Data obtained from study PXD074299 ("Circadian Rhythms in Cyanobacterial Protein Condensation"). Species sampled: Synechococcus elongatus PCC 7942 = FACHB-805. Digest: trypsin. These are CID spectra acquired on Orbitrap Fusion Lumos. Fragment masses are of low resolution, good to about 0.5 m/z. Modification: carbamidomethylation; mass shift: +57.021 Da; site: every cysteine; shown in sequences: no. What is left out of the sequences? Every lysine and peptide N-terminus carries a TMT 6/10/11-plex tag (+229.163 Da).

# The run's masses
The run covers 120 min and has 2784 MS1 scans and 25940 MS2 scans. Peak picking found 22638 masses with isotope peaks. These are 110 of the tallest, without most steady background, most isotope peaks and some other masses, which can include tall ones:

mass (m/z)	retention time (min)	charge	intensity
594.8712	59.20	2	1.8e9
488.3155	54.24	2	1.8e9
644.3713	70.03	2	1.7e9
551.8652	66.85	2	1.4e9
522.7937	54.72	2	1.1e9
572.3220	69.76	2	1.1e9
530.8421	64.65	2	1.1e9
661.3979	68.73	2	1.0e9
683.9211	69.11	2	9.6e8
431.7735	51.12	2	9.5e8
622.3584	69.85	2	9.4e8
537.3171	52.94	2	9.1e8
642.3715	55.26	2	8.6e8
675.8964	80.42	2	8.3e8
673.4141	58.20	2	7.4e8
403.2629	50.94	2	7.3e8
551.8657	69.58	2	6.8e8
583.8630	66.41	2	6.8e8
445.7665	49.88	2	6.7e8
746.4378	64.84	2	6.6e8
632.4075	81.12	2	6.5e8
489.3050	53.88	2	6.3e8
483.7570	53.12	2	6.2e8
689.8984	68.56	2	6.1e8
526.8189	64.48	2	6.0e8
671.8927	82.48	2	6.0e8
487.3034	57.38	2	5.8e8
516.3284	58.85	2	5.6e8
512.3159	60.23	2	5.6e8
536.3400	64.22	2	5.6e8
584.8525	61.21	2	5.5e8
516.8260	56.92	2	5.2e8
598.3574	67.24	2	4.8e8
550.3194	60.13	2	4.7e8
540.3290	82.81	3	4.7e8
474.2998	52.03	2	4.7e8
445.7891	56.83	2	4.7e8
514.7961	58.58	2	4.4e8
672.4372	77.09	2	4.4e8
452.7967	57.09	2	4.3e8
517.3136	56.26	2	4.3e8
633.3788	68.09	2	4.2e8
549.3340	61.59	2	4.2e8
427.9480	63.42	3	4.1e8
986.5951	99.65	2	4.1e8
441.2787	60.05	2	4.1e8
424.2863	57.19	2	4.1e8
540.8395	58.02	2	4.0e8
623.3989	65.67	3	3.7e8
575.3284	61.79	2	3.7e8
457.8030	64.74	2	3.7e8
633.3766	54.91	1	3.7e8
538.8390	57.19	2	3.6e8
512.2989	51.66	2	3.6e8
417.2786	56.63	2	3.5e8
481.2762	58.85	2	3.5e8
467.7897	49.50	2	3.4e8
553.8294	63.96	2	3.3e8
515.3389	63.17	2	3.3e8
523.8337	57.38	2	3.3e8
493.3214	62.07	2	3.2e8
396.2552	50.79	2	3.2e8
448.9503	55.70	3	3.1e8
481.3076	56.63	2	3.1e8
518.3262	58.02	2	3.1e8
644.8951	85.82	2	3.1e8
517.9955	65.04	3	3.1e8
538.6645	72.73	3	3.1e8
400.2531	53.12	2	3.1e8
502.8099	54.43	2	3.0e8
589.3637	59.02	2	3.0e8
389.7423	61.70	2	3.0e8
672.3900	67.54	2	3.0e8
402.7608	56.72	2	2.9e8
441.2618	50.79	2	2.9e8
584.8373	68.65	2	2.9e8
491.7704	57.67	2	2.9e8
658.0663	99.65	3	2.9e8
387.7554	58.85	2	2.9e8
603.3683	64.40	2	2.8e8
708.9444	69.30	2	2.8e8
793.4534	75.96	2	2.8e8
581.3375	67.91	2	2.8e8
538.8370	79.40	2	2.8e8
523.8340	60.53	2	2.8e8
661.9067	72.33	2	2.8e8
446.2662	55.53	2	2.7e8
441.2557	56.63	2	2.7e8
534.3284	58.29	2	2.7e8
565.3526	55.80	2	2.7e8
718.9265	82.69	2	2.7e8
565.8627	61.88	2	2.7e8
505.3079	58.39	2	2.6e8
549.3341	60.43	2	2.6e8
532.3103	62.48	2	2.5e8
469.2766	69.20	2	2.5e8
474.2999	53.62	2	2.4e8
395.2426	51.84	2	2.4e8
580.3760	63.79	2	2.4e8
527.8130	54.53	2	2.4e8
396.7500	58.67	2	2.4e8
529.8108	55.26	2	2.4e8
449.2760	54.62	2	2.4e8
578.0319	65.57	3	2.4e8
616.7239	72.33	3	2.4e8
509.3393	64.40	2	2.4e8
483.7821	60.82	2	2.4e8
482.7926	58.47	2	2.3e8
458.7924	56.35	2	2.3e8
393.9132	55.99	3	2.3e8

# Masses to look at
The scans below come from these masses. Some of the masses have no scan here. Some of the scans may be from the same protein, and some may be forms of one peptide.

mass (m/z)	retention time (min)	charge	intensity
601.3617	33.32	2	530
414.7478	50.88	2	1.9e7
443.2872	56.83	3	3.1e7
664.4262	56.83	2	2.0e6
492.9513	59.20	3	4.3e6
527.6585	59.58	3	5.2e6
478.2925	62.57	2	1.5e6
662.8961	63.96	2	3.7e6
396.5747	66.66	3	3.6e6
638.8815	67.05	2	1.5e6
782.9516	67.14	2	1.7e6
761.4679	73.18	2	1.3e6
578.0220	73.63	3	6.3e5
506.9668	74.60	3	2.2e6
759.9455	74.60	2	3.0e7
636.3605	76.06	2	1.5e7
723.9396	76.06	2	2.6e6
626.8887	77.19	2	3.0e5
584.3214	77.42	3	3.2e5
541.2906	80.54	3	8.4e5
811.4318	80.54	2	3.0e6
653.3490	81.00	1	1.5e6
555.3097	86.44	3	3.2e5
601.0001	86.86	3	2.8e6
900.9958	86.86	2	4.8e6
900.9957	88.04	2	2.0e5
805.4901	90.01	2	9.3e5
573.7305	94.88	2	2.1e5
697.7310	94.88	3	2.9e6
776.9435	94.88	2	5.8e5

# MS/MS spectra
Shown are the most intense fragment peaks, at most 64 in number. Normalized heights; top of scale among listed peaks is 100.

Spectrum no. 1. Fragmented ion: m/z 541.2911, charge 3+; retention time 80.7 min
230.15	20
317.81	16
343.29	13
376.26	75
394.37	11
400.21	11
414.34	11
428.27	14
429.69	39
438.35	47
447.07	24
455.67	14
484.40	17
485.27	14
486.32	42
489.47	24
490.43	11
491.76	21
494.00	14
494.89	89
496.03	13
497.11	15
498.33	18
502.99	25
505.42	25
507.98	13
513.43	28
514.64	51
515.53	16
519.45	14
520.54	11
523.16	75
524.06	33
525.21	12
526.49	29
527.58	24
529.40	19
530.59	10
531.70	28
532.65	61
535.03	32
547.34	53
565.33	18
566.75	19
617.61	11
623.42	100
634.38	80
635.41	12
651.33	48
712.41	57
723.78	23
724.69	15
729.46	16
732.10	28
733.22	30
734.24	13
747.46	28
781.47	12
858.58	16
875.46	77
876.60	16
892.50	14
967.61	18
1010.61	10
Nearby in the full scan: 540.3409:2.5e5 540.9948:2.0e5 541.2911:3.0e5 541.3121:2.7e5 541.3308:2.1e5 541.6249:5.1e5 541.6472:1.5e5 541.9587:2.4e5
Likeliest peptide: ATYFYLSPQFR (almost certain)
Source protein: FHA domain containing protein (Synpcc7942_0565, Q31QS2)
Peak labels: y4 at 547.34, y5 at 634.38, y5^2 at 317.81, y6 at 747.46, b3 at 565.33, b4 at 712.41, b5 at 875.46, b5^2 at 438.35, b6^2 at 494.89, b9^2 at 651.33, y5 M+1 at 635.41, b5 M+1 at 876.60

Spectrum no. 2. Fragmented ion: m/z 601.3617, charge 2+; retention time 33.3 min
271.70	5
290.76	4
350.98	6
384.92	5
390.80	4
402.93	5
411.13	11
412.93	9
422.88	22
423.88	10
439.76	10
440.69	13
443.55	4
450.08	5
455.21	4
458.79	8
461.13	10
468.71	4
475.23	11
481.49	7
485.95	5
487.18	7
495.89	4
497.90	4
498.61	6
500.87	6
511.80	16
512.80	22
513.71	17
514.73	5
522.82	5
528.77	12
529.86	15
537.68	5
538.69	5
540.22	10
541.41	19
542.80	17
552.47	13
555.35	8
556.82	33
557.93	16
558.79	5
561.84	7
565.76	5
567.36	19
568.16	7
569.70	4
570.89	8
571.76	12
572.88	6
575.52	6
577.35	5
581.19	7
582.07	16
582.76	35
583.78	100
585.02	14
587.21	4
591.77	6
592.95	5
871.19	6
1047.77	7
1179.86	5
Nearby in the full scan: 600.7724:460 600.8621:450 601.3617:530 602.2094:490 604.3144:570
Likeliest peptide: none found

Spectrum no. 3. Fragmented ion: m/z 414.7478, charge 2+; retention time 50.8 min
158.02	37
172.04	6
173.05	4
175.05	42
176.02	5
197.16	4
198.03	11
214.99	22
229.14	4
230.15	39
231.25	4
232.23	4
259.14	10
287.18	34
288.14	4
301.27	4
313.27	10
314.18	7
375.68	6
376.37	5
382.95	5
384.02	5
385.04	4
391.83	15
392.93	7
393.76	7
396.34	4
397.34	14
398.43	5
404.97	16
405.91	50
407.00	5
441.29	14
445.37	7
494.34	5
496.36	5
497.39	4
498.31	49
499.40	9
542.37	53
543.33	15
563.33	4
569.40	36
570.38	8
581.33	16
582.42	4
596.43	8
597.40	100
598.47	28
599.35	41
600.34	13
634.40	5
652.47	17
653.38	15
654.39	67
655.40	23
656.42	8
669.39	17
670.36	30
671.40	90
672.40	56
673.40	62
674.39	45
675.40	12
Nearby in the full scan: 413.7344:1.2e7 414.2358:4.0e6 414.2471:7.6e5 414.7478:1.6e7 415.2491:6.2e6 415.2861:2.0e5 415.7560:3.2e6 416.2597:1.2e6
Likeliest peptide: GPGGVGR (highly likely)
Source protein: Pyruvate/2-oxoglutarate dehydrogenase complex dehydrogenase (E1) component (Synpcc7942_0143, Q31RZ4)
Peak labels: y1 at 175.05, y5 at 445.37, y6 at 542.37, b1 at 287.18, b3 at 441.29, b4 at 498.31, b5 at 597.40, b6 at 654.39, y3-H2O at 313.27, a1 at 259.14, precursor-H2O^2 at 405.91, b4 M+1 at 499.40, y6 M+1 at 543.33, b5 M+1 at 598.47, b6 M+1 at 655.40

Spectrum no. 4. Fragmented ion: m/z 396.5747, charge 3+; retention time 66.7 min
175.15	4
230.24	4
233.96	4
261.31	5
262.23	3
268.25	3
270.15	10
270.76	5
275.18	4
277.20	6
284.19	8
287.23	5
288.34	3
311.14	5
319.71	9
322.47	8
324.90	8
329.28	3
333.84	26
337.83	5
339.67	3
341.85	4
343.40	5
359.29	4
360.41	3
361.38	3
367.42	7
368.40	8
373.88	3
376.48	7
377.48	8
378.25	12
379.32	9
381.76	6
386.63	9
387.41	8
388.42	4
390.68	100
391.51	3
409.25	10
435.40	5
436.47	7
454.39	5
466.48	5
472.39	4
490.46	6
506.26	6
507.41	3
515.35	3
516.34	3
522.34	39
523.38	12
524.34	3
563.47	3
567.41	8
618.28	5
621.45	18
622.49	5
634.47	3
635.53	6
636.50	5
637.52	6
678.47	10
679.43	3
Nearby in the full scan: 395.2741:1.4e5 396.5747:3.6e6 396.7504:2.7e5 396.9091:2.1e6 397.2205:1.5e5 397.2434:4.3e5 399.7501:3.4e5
Likeliest peptide: VHSLLFSR (highly likely)
Source protein: PKHD-type hydroxylase Synpcc7942_0015 (Synpcc7942_0015, Q31SC2)
Peak labels: y1 at 175.15, y3 at 409.25, y4 at 522.34, y5 at 635.53, b1 at 329.28, b4^2 at 333.84, y4 M+1 at 523.38

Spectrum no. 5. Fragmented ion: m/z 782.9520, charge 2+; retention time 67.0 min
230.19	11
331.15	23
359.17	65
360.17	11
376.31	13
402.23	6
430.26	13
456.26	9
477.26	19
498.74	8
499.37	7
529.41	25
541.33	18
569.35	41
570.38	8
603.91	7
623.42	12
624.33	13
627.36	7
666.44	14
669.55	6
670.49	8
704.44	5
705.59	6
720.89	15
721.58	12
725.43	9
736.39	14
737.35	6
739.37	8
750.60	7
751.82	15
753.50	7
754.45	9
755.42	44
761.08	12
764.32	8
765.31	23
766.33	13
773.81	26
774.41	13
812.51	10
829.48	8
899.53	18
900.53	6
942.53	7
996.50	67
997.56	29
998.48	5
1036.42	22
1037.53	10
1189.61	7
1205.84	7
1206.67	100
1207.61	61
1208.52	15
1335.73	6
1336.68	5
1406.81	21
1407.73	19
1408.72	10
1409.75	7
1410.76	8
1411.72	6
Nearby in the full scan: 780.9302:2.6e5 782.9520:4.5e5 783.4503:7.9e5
Likeliest peptide: EPLPSSTFTK (almost certain)
Source protein: DUF3352 domain-containing protein (Synpcc7942_0614, Q31QM3)
Peak labels: y1 at 376.31, y2 at 477.26, y3 at 624.33, y4 at 725.43, y5 at 812.51, y6 at 899.53, y7 at 996.50, y7^2 at 498.74, y9 at 1206.67, y9^2 at 603.91, b1 at 359.17, b2 at 456.26, b3 at 569.35, b4 at 666.44, b5 at 753.50, a1 at 331.15, a3 at 541.33, precursor-H2O^2 at 773.81, b1 M+1 at 360.17, b3 M+1 at 570.38, y6 M+1 at 900.53, y7 M+1 at 997.56, y9 M+1 at 1207.61

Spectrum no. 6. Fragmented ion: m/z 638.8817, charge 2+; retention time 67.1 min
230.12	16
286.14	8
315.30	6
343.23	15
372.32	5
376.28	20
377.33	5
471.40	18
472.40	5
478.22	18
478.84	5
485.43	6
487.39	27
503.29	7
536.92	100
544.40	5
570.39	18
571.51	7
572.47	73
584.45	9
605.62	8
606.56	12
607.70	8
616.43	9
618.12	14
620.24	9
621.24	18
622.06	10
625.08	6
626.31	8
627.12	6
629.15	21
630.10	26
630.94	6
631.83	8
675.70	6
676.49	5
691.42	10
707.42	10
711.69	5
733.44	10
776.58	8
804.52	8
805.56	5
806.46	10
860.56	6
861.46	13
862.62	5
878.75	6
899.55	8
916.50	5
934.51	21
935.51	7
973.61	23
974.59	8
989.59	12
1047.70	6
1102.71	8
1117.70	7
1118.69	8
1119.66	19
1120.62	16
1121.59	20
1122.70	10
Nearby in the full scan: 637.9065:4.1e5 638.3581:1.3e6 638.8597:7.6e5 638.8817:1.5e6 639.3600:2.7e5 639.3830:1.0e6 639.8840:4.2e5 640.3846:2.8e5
Likeliest peptide: LQVYQQLR (almost certain)
Source protein: Uncharacterized protein (Synpcc7942_0548, Q31QT9)
Peak labels: y4 at 544.40, y5 at 707.42, y6 at 806.46, y7 at 934.51, b1 at 343.23, b2 at 471.40, b3 at 570.39, b4 at 733.44, b5 at 861.46, b6 at 989.59, b7 at 1102.71, y7-H2O at 916.50, a1 at 315.30, precursor-H2O^2 at 630.10, b2 M+1 at 472.40, b3 M+1 at 571.51, b5 M+1 at 862.62, y7 M+1 at 935.51

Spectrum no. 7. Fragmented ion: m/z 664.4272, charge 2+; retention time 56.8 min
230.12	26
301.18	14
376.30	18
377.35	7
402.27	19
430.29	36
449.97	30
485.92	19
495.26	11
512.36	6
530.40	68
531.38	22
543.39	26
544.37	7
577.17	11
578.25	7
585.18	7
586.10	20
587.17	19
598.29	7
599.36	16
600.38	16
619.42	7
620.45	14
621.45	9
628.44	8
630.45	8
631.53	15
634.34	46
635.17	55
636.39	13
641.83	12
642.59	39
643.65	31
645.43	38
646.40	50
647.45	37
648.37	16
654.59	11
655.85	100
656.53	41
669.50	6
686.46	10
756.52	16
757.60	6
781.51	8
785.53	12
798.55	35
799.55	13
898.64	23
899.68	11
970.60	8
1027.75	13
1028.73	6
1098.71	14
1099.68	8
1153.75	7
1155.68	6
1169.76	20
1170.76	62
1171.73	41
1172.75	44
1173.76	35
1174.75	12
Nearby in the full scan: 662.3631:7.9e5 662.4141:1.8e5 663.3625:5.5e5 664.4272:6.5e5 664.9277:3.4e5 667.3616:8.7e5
Likeliest peptide: AEIVRPGK (almost certain)
Source protein: Pyruvate/2-oxoglutarate dehydrogenase complex dehydrogenase (E1) component (Synpcc7942_0143, Q31RZ4)
Peak labels: y1 at 376.30, y3 at 530.40, y4 at 686.46, y5 at 785.53, y6 at 898.64, y6^2 at 449.97, y7 at 1027.75, b1 at 301.18, b2 at 430.29, b3 at 543.39, b4 at 642.59, b5 at 798.55, y3-H2O at 512.36, y4-NH3 at 669.50, b5-NH3 at 781.51, a2 at 402.27, precursor-H2O^2 at 655.85, y1 M+1 at 377.35, y3 M+1 at 531.38, b3 M+1 at 544.37, b5 M+1 at 799.55, y6 M+1 at 899.68, y7 M+1 at 1028.73

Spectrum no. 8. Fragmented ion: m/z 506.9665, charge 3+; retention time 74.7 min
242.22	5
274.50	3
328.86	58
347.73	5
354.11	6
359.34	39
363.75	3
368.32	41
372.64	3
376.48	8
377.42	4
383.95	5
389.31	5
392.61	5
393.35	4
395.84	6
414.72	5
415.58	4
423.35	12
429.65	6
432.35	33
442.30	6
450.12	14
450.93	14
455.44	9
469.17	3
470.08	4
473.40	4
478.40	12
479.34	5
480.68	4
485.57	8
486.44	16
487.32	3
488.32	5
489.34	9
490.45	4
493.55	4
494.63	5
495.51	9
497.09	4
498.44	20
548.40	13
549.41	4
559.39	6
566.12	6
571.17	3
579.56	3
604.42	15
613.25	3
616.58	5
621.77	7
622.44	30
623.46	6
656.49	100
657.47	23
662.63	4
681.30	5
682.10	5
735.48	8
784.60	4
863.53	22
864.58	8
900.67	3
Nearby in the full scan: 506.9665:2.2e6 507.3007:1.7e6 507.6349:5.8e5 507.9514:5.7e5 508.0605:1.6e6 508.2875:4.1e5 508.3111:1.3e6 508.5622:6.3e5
Likeliest peptide: FTGSLQPGITLR (almost certain)
Source protein: Aconitate hydratase B (Synpcc7942_0903, Q31PT6)
Peak labels: y3 at 389.31, y5 at 559.39, y6 at 656.49, y6^2 at 328.86, y7 at 784.60, b2 at 478.40, b4 at 622.44, b5 at 735.48, b5^2 at 368.32, b6 at 863.53, b6^2 at 432.35, b4-H2O at 604.42, b6-H2O^2 at 423.35, b2 M+1 at 479.34, b4 M+1 at 623.46, y6 M+1 at 657.47, b6 M+1 at 864.58

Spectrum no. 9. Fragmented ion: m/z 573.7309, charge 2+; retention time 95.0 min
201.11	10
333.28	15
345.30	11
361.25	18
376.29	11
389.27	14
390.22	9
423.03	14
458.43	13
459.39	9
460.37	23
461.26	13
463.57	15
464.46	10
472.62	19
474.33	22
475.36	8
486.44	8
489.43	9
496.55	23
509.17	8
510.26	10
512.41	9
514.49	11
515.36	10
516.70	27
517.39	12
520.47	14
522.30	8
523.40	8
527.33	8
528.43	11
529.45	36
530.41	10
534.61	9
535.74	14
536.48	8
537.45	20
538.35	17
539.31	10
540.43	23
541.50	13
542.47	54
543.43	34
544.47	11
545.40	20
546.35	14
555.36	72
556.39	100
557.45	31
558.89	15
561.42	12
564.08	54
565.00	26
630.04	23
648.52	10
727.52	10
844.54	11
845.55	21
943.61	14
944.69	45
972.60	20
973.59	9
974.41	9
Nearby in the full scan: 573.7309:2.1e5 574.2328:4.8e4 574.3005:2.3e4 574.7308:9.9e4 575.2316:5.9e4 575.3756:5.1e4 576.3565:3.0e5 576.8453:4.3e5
Likeliest peptide: no reliable match

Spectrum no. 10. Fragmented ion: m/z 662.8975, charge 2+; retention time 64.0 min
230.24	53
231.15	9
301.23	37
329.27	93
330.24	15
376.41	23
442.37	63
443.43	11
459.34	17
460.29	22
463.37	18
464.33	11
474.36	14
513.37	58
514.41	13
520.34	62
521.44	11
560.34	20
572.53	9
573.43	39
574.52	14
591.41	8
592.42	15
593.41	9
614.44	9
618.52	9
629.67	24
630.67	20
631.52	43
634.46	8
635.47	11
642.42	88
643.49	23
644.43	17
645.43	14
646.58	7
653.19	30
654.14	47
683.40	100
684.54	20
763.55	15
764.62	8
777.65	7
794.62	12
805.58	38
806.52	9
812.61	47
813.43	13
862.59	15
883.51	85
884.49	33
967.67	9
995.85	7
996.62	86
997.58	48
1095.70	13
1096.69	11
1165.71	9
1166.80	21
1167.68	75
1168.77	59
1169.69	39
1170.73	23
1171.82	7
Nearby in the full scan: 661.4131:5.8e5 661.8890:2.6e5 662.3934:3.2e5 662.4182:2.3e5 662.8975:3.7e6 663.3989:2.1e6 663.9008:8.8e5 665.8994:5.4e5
Likeliest peptide: VIAEYGSK (almost certain)
Source protein: DUF4435 domain-containing protein (Synpcc7942_0180, Q31RV7)
Peak labels: y1 at 376.41, y2 at 463.37, y3 at 520.34, y4 at 683.40, y5 at 812.61, y6 at 883.51, y7 at 996.62, b1 at 329.27, b2 at 442.37, b3 at 513.37, b4 at 642.42, b5 at 805.58, b6 at 862.59, a1 at 301.23, a4 at 614.44, a5 at 777.65, precursor-H2O^2 at 654.14, b2 M+1 at 443.43, b3 M+1 at 514.41, y3 M+1 at 521.44, b4 M+1 at 643.49, y4 M+1 at 684.54, b5 M+1 at 806.52, y5 M+1 at 813.43, y6 M+1 at 884.49, y7 M+1 at 997.58

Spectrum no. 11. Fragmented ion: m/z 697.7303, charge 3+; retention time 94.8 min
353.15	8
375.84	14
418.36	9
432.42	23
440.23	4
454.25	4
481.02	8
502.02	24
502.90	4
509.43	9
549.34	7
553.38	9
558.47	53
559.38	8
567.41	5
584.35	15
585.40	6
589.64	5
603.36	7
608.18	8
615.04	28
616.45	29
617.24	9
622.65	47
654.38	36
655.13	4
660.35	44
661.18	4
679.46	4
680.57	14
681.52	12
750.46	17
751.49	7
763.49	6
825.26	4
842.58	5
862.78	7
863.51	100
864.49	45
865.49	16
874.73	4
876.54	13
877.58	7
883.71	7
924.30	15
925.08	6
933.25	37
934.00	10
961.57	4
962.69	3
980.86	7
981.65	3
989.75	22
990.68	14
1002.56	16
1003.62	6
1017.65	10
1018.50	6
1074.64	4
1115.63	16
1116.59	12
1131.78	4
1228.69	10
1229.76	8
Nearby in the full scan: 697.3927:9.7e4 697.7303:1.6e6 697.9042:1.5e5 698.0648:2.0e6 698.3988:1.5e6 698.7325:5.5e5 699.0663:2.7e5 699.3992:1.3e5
Likeliest peptide: no peptide assigned

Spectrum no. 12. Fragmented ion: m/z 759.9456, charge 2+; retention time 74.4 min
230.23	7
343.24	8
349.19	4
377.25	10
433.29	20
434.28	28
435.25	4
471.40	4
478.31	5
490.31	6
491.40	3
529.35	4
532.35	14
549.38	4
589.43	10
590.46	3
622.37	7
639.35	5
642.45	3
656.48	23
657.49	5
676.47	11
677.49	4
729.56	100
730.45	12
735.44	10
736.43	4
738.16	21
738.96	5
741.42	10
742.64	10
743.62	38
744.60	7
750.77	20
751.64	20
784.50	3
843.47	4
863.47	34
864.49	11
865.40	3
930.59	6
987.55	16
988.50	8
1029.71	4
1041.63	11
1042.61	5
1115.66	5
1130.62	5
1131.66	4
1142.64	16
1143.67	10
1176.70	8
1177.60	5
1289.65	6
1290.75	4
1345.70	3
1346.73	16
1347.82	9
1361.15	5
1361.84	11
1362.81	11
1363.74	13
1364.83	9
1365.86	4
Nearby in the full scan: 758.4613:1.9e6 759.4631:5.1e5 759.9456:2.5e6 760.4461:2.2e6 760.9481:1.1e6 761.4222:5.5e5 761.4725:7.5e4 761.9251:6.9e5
The same neutral mass as scan 8, at another charge and at about the same time. The peaks in common include scan 8's b2, b4, b5, b6, y6 and y7.
Likeliest peptide: FTGSLQPGITLR (almost certain)
Source protein: Aconitate hydratase B (Synpcc7942_0903, Q31PT6)
Peak labels: y6 at 656.48, y7 at 784.50, y10 at 1041.63, y11 at 1142.64, b1 at 377.25, b2 at 478.31, b4 at 622.37, b5 at 735.44, b6 at 863.47, b9 at 1130.62, y6-NH3 at 639.35, a1 at 349.19, precursor-H2O^2 at 750.77, y6 M+1 at 657.49, b5 M+1 at 736.43, b6 M+1 at 864.49, y10 M+1 at 1042.61, b9 M+1 at 1131.66, y11 M+1 at 1143.67

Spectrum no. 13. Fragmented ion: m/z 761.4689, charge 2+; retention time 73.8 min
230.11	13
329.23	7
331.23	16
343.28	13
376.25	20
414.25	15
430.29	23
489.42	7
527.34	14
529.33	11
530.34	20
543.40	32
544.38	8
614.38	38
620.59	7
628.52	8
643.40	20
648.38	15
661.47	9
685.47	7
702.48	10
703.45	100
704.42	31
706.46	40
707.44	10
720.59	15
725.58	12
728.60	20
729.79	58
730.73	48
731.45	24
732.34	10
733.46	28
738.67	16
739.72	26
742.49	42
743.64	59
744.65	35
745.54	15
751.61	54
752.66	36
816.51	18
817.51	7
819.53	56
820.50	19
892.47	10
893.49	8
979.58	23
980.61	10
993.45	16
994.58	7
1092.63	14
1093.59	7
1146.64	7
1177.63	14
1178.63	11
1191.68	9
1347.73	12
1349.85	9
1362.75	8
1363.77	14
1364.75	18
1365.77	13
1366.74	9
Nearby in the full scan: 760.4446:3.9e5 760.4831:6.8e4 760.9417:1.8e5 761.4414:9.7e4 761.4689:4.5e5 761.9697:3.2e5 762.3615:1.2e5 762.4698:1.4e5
Likeliest peptide: TVIYIPTEK (almost certain)
Source protein: Membrane protease subunit (Synpcc7942_2141, Q31L98)
Peak labels: y1 at 376.25, y4 at 703.45, y5 at 816.51, y6 at 979.58, y7 at 1092.63, y8 at 1191.68, b1 at 331.23, b2 at 430.29, b3 at 543.40, b4 at 706.46, b5 at 819.53, b8 at 1146.64, y4-H2O at 685.47, b3 M+1 at 544.38, y4 M+1 at 704.42, b4 M+1 at 707.44, y5 M+1 at 817.51, b5 M+1 at 820.50, y6 M+1 at 980.61, y7 M+1 at 1093.59

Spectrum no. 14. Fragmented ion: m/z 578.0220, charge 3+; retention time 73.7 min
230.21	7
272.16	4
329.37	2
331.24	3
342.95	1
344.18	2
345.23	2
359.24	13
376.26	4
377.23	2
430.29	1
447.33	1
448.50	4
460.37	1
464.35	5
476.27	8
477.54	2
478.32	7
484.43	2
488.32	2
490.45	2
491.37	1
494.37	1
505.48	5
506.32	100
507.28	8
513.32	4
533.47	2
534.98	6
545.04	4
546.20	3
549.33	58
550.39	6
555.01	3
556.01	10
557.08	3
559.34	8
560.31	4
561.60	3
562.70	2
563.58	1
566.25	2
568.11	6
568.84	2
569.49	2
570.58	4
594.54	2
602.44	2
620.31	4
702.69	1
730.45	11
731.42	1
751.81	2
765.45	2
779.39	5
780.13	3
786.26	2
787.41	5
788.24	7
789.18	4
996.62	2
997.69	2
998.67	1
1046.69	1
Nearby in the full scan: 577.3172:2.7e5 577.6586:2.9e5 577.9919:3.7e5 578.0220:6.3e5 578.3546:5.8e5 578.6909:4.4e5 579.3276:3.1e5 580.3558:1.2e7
Likeliest peptide: VKPLATAVFGDR (highly likely)
Source protein: DUF3352 domain-containing protein (Synpcc7942_0614, Q31QM3)
Peak labels: b5^2 at 484.43, b6^2 at 534.98, b7^2 at 570.58, b11^2 at 779.39, y2-H2O at 272.16, y4-H2O at 476.27

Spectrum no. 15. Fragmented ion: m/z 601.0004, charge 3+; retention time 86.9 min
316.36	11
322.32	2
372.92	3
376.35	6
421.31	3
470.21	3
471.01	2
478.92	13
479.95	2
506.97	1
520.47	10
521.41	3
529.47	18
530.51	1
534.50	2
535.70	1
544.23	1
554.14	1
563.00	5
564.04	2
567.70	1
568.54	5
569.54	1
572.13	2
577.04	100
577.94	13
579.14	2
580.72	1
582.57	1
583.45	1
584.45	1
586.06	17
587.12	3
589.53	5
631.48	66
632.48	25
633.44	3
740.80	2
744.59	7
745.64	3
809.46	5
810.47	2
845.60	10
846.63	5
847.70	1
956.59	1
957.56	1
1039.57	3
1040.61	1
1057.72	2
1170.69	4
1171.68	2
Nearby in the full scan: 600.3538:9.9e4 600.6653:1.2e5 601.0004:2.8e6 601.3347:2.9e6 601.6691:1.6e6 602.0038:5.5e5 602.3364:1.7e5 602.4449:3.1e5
Likeliest peptide: YTSGGNFTIPIVFR (almost certain)
Source protein: Pyruvate/2-oxoglutarate dehydrogenase complex dehydrogenase (E1) component (Synpcc7942_0143, Q31RZ4)
Peak labels: y2 at 322.32, y3 at 421.31, y5 at 631.48, y5^2 at 316.36, y6 at 744.59, y6^2 at 372.92, y7 at 845.60, b6 at 809.46, b7 at 956.59, b7^2 at 478.92, b8^2 at 529.47, b9 at 1170.69, b9^2 at 586.06, b8-H2O at 1039.57, b8-H2O^2 at 520.47, b9-H2O^2 at 577.04, y5 M+1 at 632.48, y6 M+1 at 745.64, b6 M+1 at 810.47, y7 M+1 at 846.63, b9 M+1 at 1171.68

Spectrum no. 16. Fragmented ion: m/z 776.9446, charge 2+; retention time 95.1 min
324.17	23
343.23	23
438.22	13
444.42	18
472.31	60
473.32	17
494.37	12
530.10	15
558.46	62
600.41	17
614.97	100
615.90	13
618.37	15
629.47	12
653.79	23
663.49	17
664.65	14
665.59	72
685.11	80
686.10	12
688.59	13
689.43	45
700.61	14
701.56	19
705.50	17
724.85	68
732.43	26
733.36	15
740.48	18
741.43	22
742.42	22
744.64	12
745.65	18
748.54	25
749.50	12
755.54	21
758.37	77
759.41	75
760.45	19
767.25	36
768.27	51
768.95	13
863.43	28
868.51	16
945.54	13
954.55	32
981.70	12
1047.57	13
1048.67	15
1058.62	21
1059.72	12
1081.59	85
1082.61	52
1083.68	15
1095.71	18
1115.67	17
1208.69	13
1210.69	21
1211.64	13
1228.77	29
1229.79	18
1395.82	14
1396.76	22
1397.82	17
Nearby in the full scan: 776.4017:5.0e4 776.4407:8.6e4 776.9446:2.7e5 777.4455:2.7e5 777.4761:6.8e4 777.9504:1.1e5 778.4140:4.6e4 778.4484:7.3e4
Likeliest peptide: LEPWLLNWPR (almost certain)
Source protein: Transcriptional regulator, XRE family (Synpcc7942_0110, Q31S27)
Peak labels: y5 at 685.11, y8 at 1081.59, y9 at 1210.69, b1 at 343.23, b2 at 472.31, b4 at 755.54, b5 at 868.51, b6 at 981.70, b7 at 1095.71, a2 at 444.42, precursor-H2O^2 at 768.27, b2 M+1 at 473.32, y5 M+1 at 686.10, y8 M+1 at 1082.61, y9 M+1 at 1211.64

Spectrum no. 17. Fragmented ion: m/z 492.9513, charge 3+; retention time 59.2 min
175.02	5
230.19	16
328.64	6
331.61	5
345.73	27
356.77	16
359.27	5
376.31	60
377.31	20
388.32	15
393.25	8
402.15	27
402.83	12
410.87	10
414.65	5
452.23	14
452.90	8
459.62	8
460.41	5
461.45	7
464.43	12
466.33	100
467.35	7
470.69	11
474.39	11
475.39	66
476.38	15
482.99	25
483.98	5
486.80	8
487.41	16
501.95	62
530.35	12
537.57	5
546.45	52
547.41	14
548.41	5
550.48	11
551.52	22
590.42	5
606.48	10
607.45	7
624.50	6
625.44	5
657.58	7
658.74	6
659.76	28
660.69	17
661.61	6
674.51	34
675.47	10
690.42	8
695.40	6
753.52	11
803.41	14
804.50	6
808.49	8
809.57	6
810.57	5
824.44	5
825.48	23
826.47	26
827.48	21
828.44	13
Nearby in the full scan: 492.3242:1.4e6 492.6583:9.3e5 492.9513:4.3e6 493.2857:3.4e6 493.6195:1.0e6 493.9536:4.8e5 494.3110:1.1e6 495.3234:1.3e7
Likeliest peptide: YHCLQAVK (almost certain)
Source protein: Pyruvate/2-oxoglutarate dehydrogenase complex dehydrogenase (E1) component (Synpcc7942_0143, Q31RZ4)
Peak labels: y1 at 376.31, y2 at 475.39, y3 at 546.45, y4 at 674.51, y6^2 at 474.39, b1 at 393.25, b2 at 530.35, b3 at 690.42, b3^2 at 345.73, b4 at 803.41, b4^2 at 402.15, b5^2 at 466.33, b6^2 at 501.95, b7^2 at 551.52, y1-NH3 at 359.27, y1 M+1 at 377.31, y2 M+1 at 476.38, y3 M+1 at 547.41, y4 M+1 at 675.47, b4 M+1 at 804.50

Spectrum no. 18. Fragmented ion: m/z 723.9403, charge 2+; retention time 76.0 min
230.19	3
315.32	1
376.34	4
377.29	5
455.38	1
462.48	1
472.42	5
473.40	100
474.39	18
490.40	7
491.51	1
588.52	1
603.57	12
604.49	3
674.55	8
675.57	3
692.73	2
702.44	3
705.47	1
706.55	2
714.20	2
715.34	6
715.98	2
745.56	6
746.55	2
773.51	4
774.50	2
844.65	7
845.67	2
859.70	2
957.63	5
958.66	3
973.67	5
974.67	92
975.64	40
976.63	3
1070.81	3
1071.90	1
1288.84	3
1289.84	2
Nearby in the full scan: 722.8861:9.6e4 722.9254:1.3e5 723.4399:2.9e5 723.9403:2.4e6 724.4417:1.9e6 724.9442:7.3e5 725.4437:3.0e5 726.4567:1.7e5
Likeliest peptide: FLLAANDPK (almost certain)
Source protein: DUF3352 domain-containing protein (Synpcc7942_0614, Q31QM3)
Peak labels: y1 at 376.34, y2 at 473.40, y3 at 588.52, y4 at 702.44, y5 at 773.51, y6 at 844.65, y8 at 1070.81, b1 at 377.29, b2 at 490.40, b3 at 603.57, b4 at 674.55, b5 at 745.56, b6 at 859.70, b7 at 974.67, y2-H2O at 455.38, b2-H2O at 472.42, a2 at 462.48, y2 M+1 at 474.39, b2 M+1 at 491.51, b3 M+1 at 604.49, b4 M+1 at 675.57, b5 M+1 at 746.55, y5 M+1 at 774.50, y6 M+1 at 845.67, b7 M+1 at 975.64, y8 M+1 at 1071.90

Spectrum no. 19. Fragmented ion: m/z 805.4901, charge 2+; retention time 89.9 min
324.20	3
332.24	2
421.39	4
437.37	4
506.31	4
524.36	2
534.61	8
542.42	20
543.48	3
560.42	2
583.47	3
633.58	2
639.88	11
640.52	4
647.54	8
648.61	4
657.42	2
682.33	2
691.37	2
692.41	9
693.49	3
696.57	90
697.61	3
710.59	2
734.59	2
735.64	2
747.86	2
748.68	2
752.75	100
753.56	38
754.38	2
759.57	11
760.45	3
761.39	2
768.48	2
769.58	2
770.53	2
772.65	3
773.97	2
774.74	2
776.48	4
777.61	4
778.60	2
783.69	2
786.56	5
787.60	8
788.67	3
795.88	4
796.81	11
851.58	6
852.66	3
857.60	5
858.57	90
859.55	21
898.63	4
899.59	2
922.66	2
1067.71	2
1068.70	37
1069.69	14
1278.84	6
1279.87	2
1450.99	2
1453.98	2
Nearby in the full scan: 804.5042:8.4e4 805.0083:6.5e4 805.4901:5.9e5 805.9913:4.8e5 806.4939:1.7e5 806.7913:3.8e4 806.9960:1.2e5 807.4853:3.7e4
Likeliest peptide: TTQAQVPLPLILS (almost certain)
Source protein: CobW C-terminal domain-containing protein (Synpcc7942_0956, Q31PN3)
Peak labels: y7 at 752.75, y8 at 851.58, b3 at 560.42, b5 at 759.57, b6 at 858.57, b8 at 1068.70, b10 at 1278.84, y7-H2O at 734.59, y5 or b3-H2O at 542.42, precursor-H2O^2 at 796.81, y7 M+1 at 753.56, b5 M+1 at 760.45, y8 M+1 at 852.66, b6 M+1 at 859.55, b8 M+1 at 1069.69

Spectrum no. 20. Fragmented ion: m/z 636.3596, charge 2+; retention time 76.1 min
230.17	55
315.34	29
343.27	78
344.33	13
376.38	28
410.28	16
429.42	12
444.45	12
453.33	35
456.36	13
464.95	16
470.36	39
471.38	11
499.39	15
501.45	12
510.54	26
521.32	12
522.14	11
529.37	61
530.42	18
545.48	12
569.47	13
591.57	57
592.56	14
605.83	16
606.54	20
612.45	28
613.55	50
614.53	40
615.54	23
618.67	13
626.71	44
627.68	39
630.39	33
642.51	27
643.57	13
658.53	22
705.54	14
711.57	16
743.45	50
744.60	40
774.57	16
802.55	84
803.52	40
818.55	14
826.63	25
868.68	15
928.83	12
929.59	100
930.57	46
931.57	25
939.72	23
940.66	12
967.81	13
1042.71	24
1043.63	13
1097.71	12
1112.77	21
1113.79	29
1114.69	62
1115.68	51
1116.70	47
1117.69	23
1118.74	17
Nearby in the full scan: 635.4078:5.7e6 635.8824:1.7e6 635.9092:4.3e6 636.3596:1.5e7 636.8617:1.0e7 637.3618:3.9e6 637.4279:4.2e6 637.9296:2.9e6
Likeliest peptide: LWICPPTR (more likely than not)
Source protein: Aconitate hydratase B (Synpcc7942_0903, Q31PT6), if the peptide is right
Peak labels: y4 at 470.36, y5 at 630.39, y6 at 743.45, y7 at 929.59, b1 at 343.27, b2 at 529.37, b3 at 642.51, b4 at 802.55, b7 at 1097.71, a1 at 315.34, a2 at 501.45, a4 at 774.57, y4 M+1 at 471.38, b2 M+1 at 530.42, b3 M+1 at 643.57, b4 M+1 at 803.52, y7 M+1 at 930.57

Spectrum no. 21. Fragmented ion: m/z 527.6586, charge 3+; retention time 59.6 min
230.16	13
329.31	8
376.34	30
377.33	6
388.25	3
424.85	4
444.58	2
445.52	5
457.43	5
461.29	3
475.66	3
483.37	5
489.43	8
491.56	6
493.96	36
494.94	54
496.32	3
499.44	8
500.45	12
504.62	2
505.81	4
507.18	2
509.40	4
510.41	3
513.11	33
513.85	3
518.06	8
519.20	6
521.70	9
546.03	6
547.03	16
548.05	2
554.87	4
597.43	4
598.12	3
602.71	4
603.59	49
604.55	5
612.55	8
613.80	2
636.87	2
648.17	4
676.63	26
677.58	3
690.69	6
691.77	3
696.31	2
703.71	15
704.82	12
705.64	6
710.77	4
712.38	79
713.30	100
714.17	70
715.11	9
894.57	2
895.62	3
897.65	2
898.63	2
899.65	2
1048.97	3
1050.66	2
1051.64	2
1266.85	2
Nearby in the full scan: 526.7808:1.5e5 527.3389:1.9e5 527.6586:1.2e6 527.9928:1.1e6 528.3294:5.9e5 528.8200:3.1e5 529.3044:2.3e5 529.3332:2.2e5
Likeliest peptide: GTTPFKDK (highly likely)
Source protein: Uncharacterized protein (Synpcc7942_1127, Q31P62)
Peak labels: y1 at 376.34, y5^2 at 547.03, y6^2 at 597.43, y7^2 at 648.17, b2 at 388.25, b6^2 at 546.03, b7^2 at 603.59, a3 at 461.29, b3 or y4-H2O^2 at 489.43, precursor-H2O^3 at 521.70, y1 M+1 at 377.33

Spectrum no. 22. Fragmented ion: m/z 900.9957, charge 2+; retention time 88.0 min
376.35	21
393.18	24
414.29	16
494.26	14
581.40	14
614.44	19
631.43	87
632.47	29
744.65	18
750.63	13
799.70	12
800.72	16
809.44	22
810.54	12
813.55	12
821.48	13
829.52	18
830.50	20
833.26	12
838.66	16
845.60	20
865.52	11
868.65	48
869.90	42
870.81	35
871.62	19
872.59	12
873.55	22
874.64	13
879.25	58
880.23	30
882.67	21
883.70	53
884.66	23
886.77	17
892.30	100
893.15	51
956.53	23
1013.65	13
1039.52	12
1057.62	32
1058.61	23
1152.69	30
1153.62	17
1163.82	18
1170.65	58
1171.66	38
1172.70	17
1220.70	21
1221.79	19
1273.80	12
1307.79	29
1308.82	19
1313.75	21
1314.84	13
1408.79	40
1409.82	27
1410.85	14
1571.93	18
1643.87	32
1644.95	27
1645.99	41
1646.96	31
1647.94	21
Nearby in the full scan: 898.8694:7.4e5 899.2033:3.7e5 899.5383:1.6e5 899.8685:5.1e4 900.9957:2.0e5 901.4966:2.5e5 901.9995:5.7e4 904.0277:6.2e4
The same neutral mass as scan 15, at another charge. Shared peaks include that scan's b6, b7, b9, y5, y6 and y7.
Likeliest peptide: YTSGGNFTIPIVFR (almost certain)
Source protein: Pyruvate/2-oxoglutarate dehydrogenase complex dehydrogenase (E1) component (Synpcc7942_0143, Q31RZ4)
Peak labels: y5 at 631.43, y6 at 744.65, y7 at 845.60, y10 at 1163.82, y11 at 1220.70, y12 at 1307.79, y13 at 1408.79, b1 at 393.18, b2 at 494.26, b3 at 581.40, b6 at 809.44, b7 at 956.53, b8 at 1057.62, b9 at 1170.65, y5-NH3 at 614.44, b8-H2O at 1039.52, b9-H2O at 1152.69, precursor-H2O^2 at 892.30, y5 M+1 at 632.47, b6 M+1 at 810.54, b8 M+1 at 1058.61, b9 M+1 at 1171.66, y11 M+1 at 1221.79, y12 M+1 at 1308.82, y13 M+1 at 1409.82

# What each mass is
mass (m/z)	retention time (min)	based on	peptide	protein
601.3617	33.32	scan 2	unassigned	-
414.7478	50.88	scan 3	GPGGVGR	Pyruvate/2-oxoglutarate dehydrogenase complex dehydrogenase (E1) component (Q31RZ4)
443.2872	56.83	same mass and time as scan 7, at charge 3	AEIVRPGK	Pyruvate/2-oxoglutarate dehydrogenase complex dehydrogenase (E1) component (Q31RZ4)
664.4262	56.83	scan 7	AEIVRPGK	Pyruvate/2-oxoglutarate dehydrogenase complex dehydrogenase (E1) component (Q31RZ4)
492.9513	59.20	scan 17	YHCLQAVK	Pyruvate/2-oxoglutarate dehydrogenase complex dehydrogenase (E1) component (Q31RZ4)
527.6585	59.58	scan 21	GTTPFKDK	Uncharacterized protein (Q31P62)
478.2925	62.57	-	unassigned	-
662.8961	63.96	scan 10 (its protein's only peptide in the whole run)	VIAEYGSK	DUF4435 domain-containing protein (Q31RV7) (rests on one peptide)
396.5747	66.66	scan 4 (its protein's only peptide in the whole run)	VHSLLFSR	Synpcc7942_0015 (rests on one peptide)
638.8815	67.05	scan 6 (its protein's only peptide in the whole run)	LQVYQQLR	Uncharacterized protein (Q31QT9) (rests on one peptide)
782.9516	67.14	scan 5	EPLPSSTFTK	DUF3352 domain-containing protein (Q31QM3)
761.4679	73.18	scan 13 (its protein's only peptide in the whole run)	TVIYIPTEK	Membrane protease subunit (Q31L98) (rests on one peptide)
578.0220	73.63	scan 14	VKPLATAVFGDR	DUF3352 domain-containing protein (Q31QM3)
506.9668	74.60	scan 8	FTGSLQPGITLR	Aconitate hydratase B (Q31PT6)
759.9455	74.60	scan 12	FTGSLQPGITLR	Aconitate hydratase B (Q31PT6)
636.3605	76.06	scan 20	LWICPPTR (uncertain)	Aconitate hydratase B (Q31PT6), if the peptide is right
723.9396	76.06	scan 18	FLLAANDPK	DUF3352 domain-containing protein (Q31QM3)
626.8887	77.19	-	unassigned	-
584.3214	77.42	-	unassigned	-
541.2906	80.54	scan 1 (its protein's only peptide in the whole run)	ATYFYLSPQFR	FHA domain containing protein (Q31QS2) (rests on one peptide)
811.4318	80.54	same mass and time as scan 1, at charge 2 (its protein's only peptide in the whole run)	ATYFYLSPQFR	FHA domain containing protein (Q31QS2) (rests on one peptide)
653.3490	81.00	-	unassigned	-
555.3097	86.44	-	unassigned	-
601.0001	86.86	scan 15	YTSGGNFTIPIVFR	Pyruvate/2-oxoglutarate dehydrogenase complex dehydrogenase (E1) component (Q31RZ4)
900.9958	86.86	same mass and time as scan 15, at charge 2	YTSGGNFTIPIVFR	Pyruvate/2-oxoglutarate dehydrogenase complex dehydrogenase (E1) component (Q31RZ4)
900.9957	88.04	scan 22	YTSGGNFTIPIVFR	Pyruvate/2-oxoglutarate dehydrogenase complex dehydrogenase (E1) component (Q31RZ4)
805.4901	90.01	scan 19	TTQAQVPLPLILS	CobW C-terminal domain-containing protein (Q31PN3)
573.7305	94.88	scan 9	unassigned	-
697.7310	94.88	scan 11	unassigned	-
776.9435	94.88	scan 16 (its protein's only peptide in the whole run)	LEPWLLNWPR	Transcriptional regulator, XRE family (Q31S27) (rests on one peptide)

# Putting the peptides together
- Scans 3, 7, 15, 17 and 22: 4 peptides of Pyruvate/2-oxoglutarate dehydrogenase complex dehydrogenase (E1) component (Synpcc7942_0143, Q31RZ4). These scans cover residues 102-122, 194-201 and 213-220 of its 326 residues.
- Scans 5, 14 and 18: 3 peptides of DUF3352 domain-containing protein (Synpcc7942_0614, Q31QM3). These scans cover residues 188-208 and 298-307 of its 559 residues.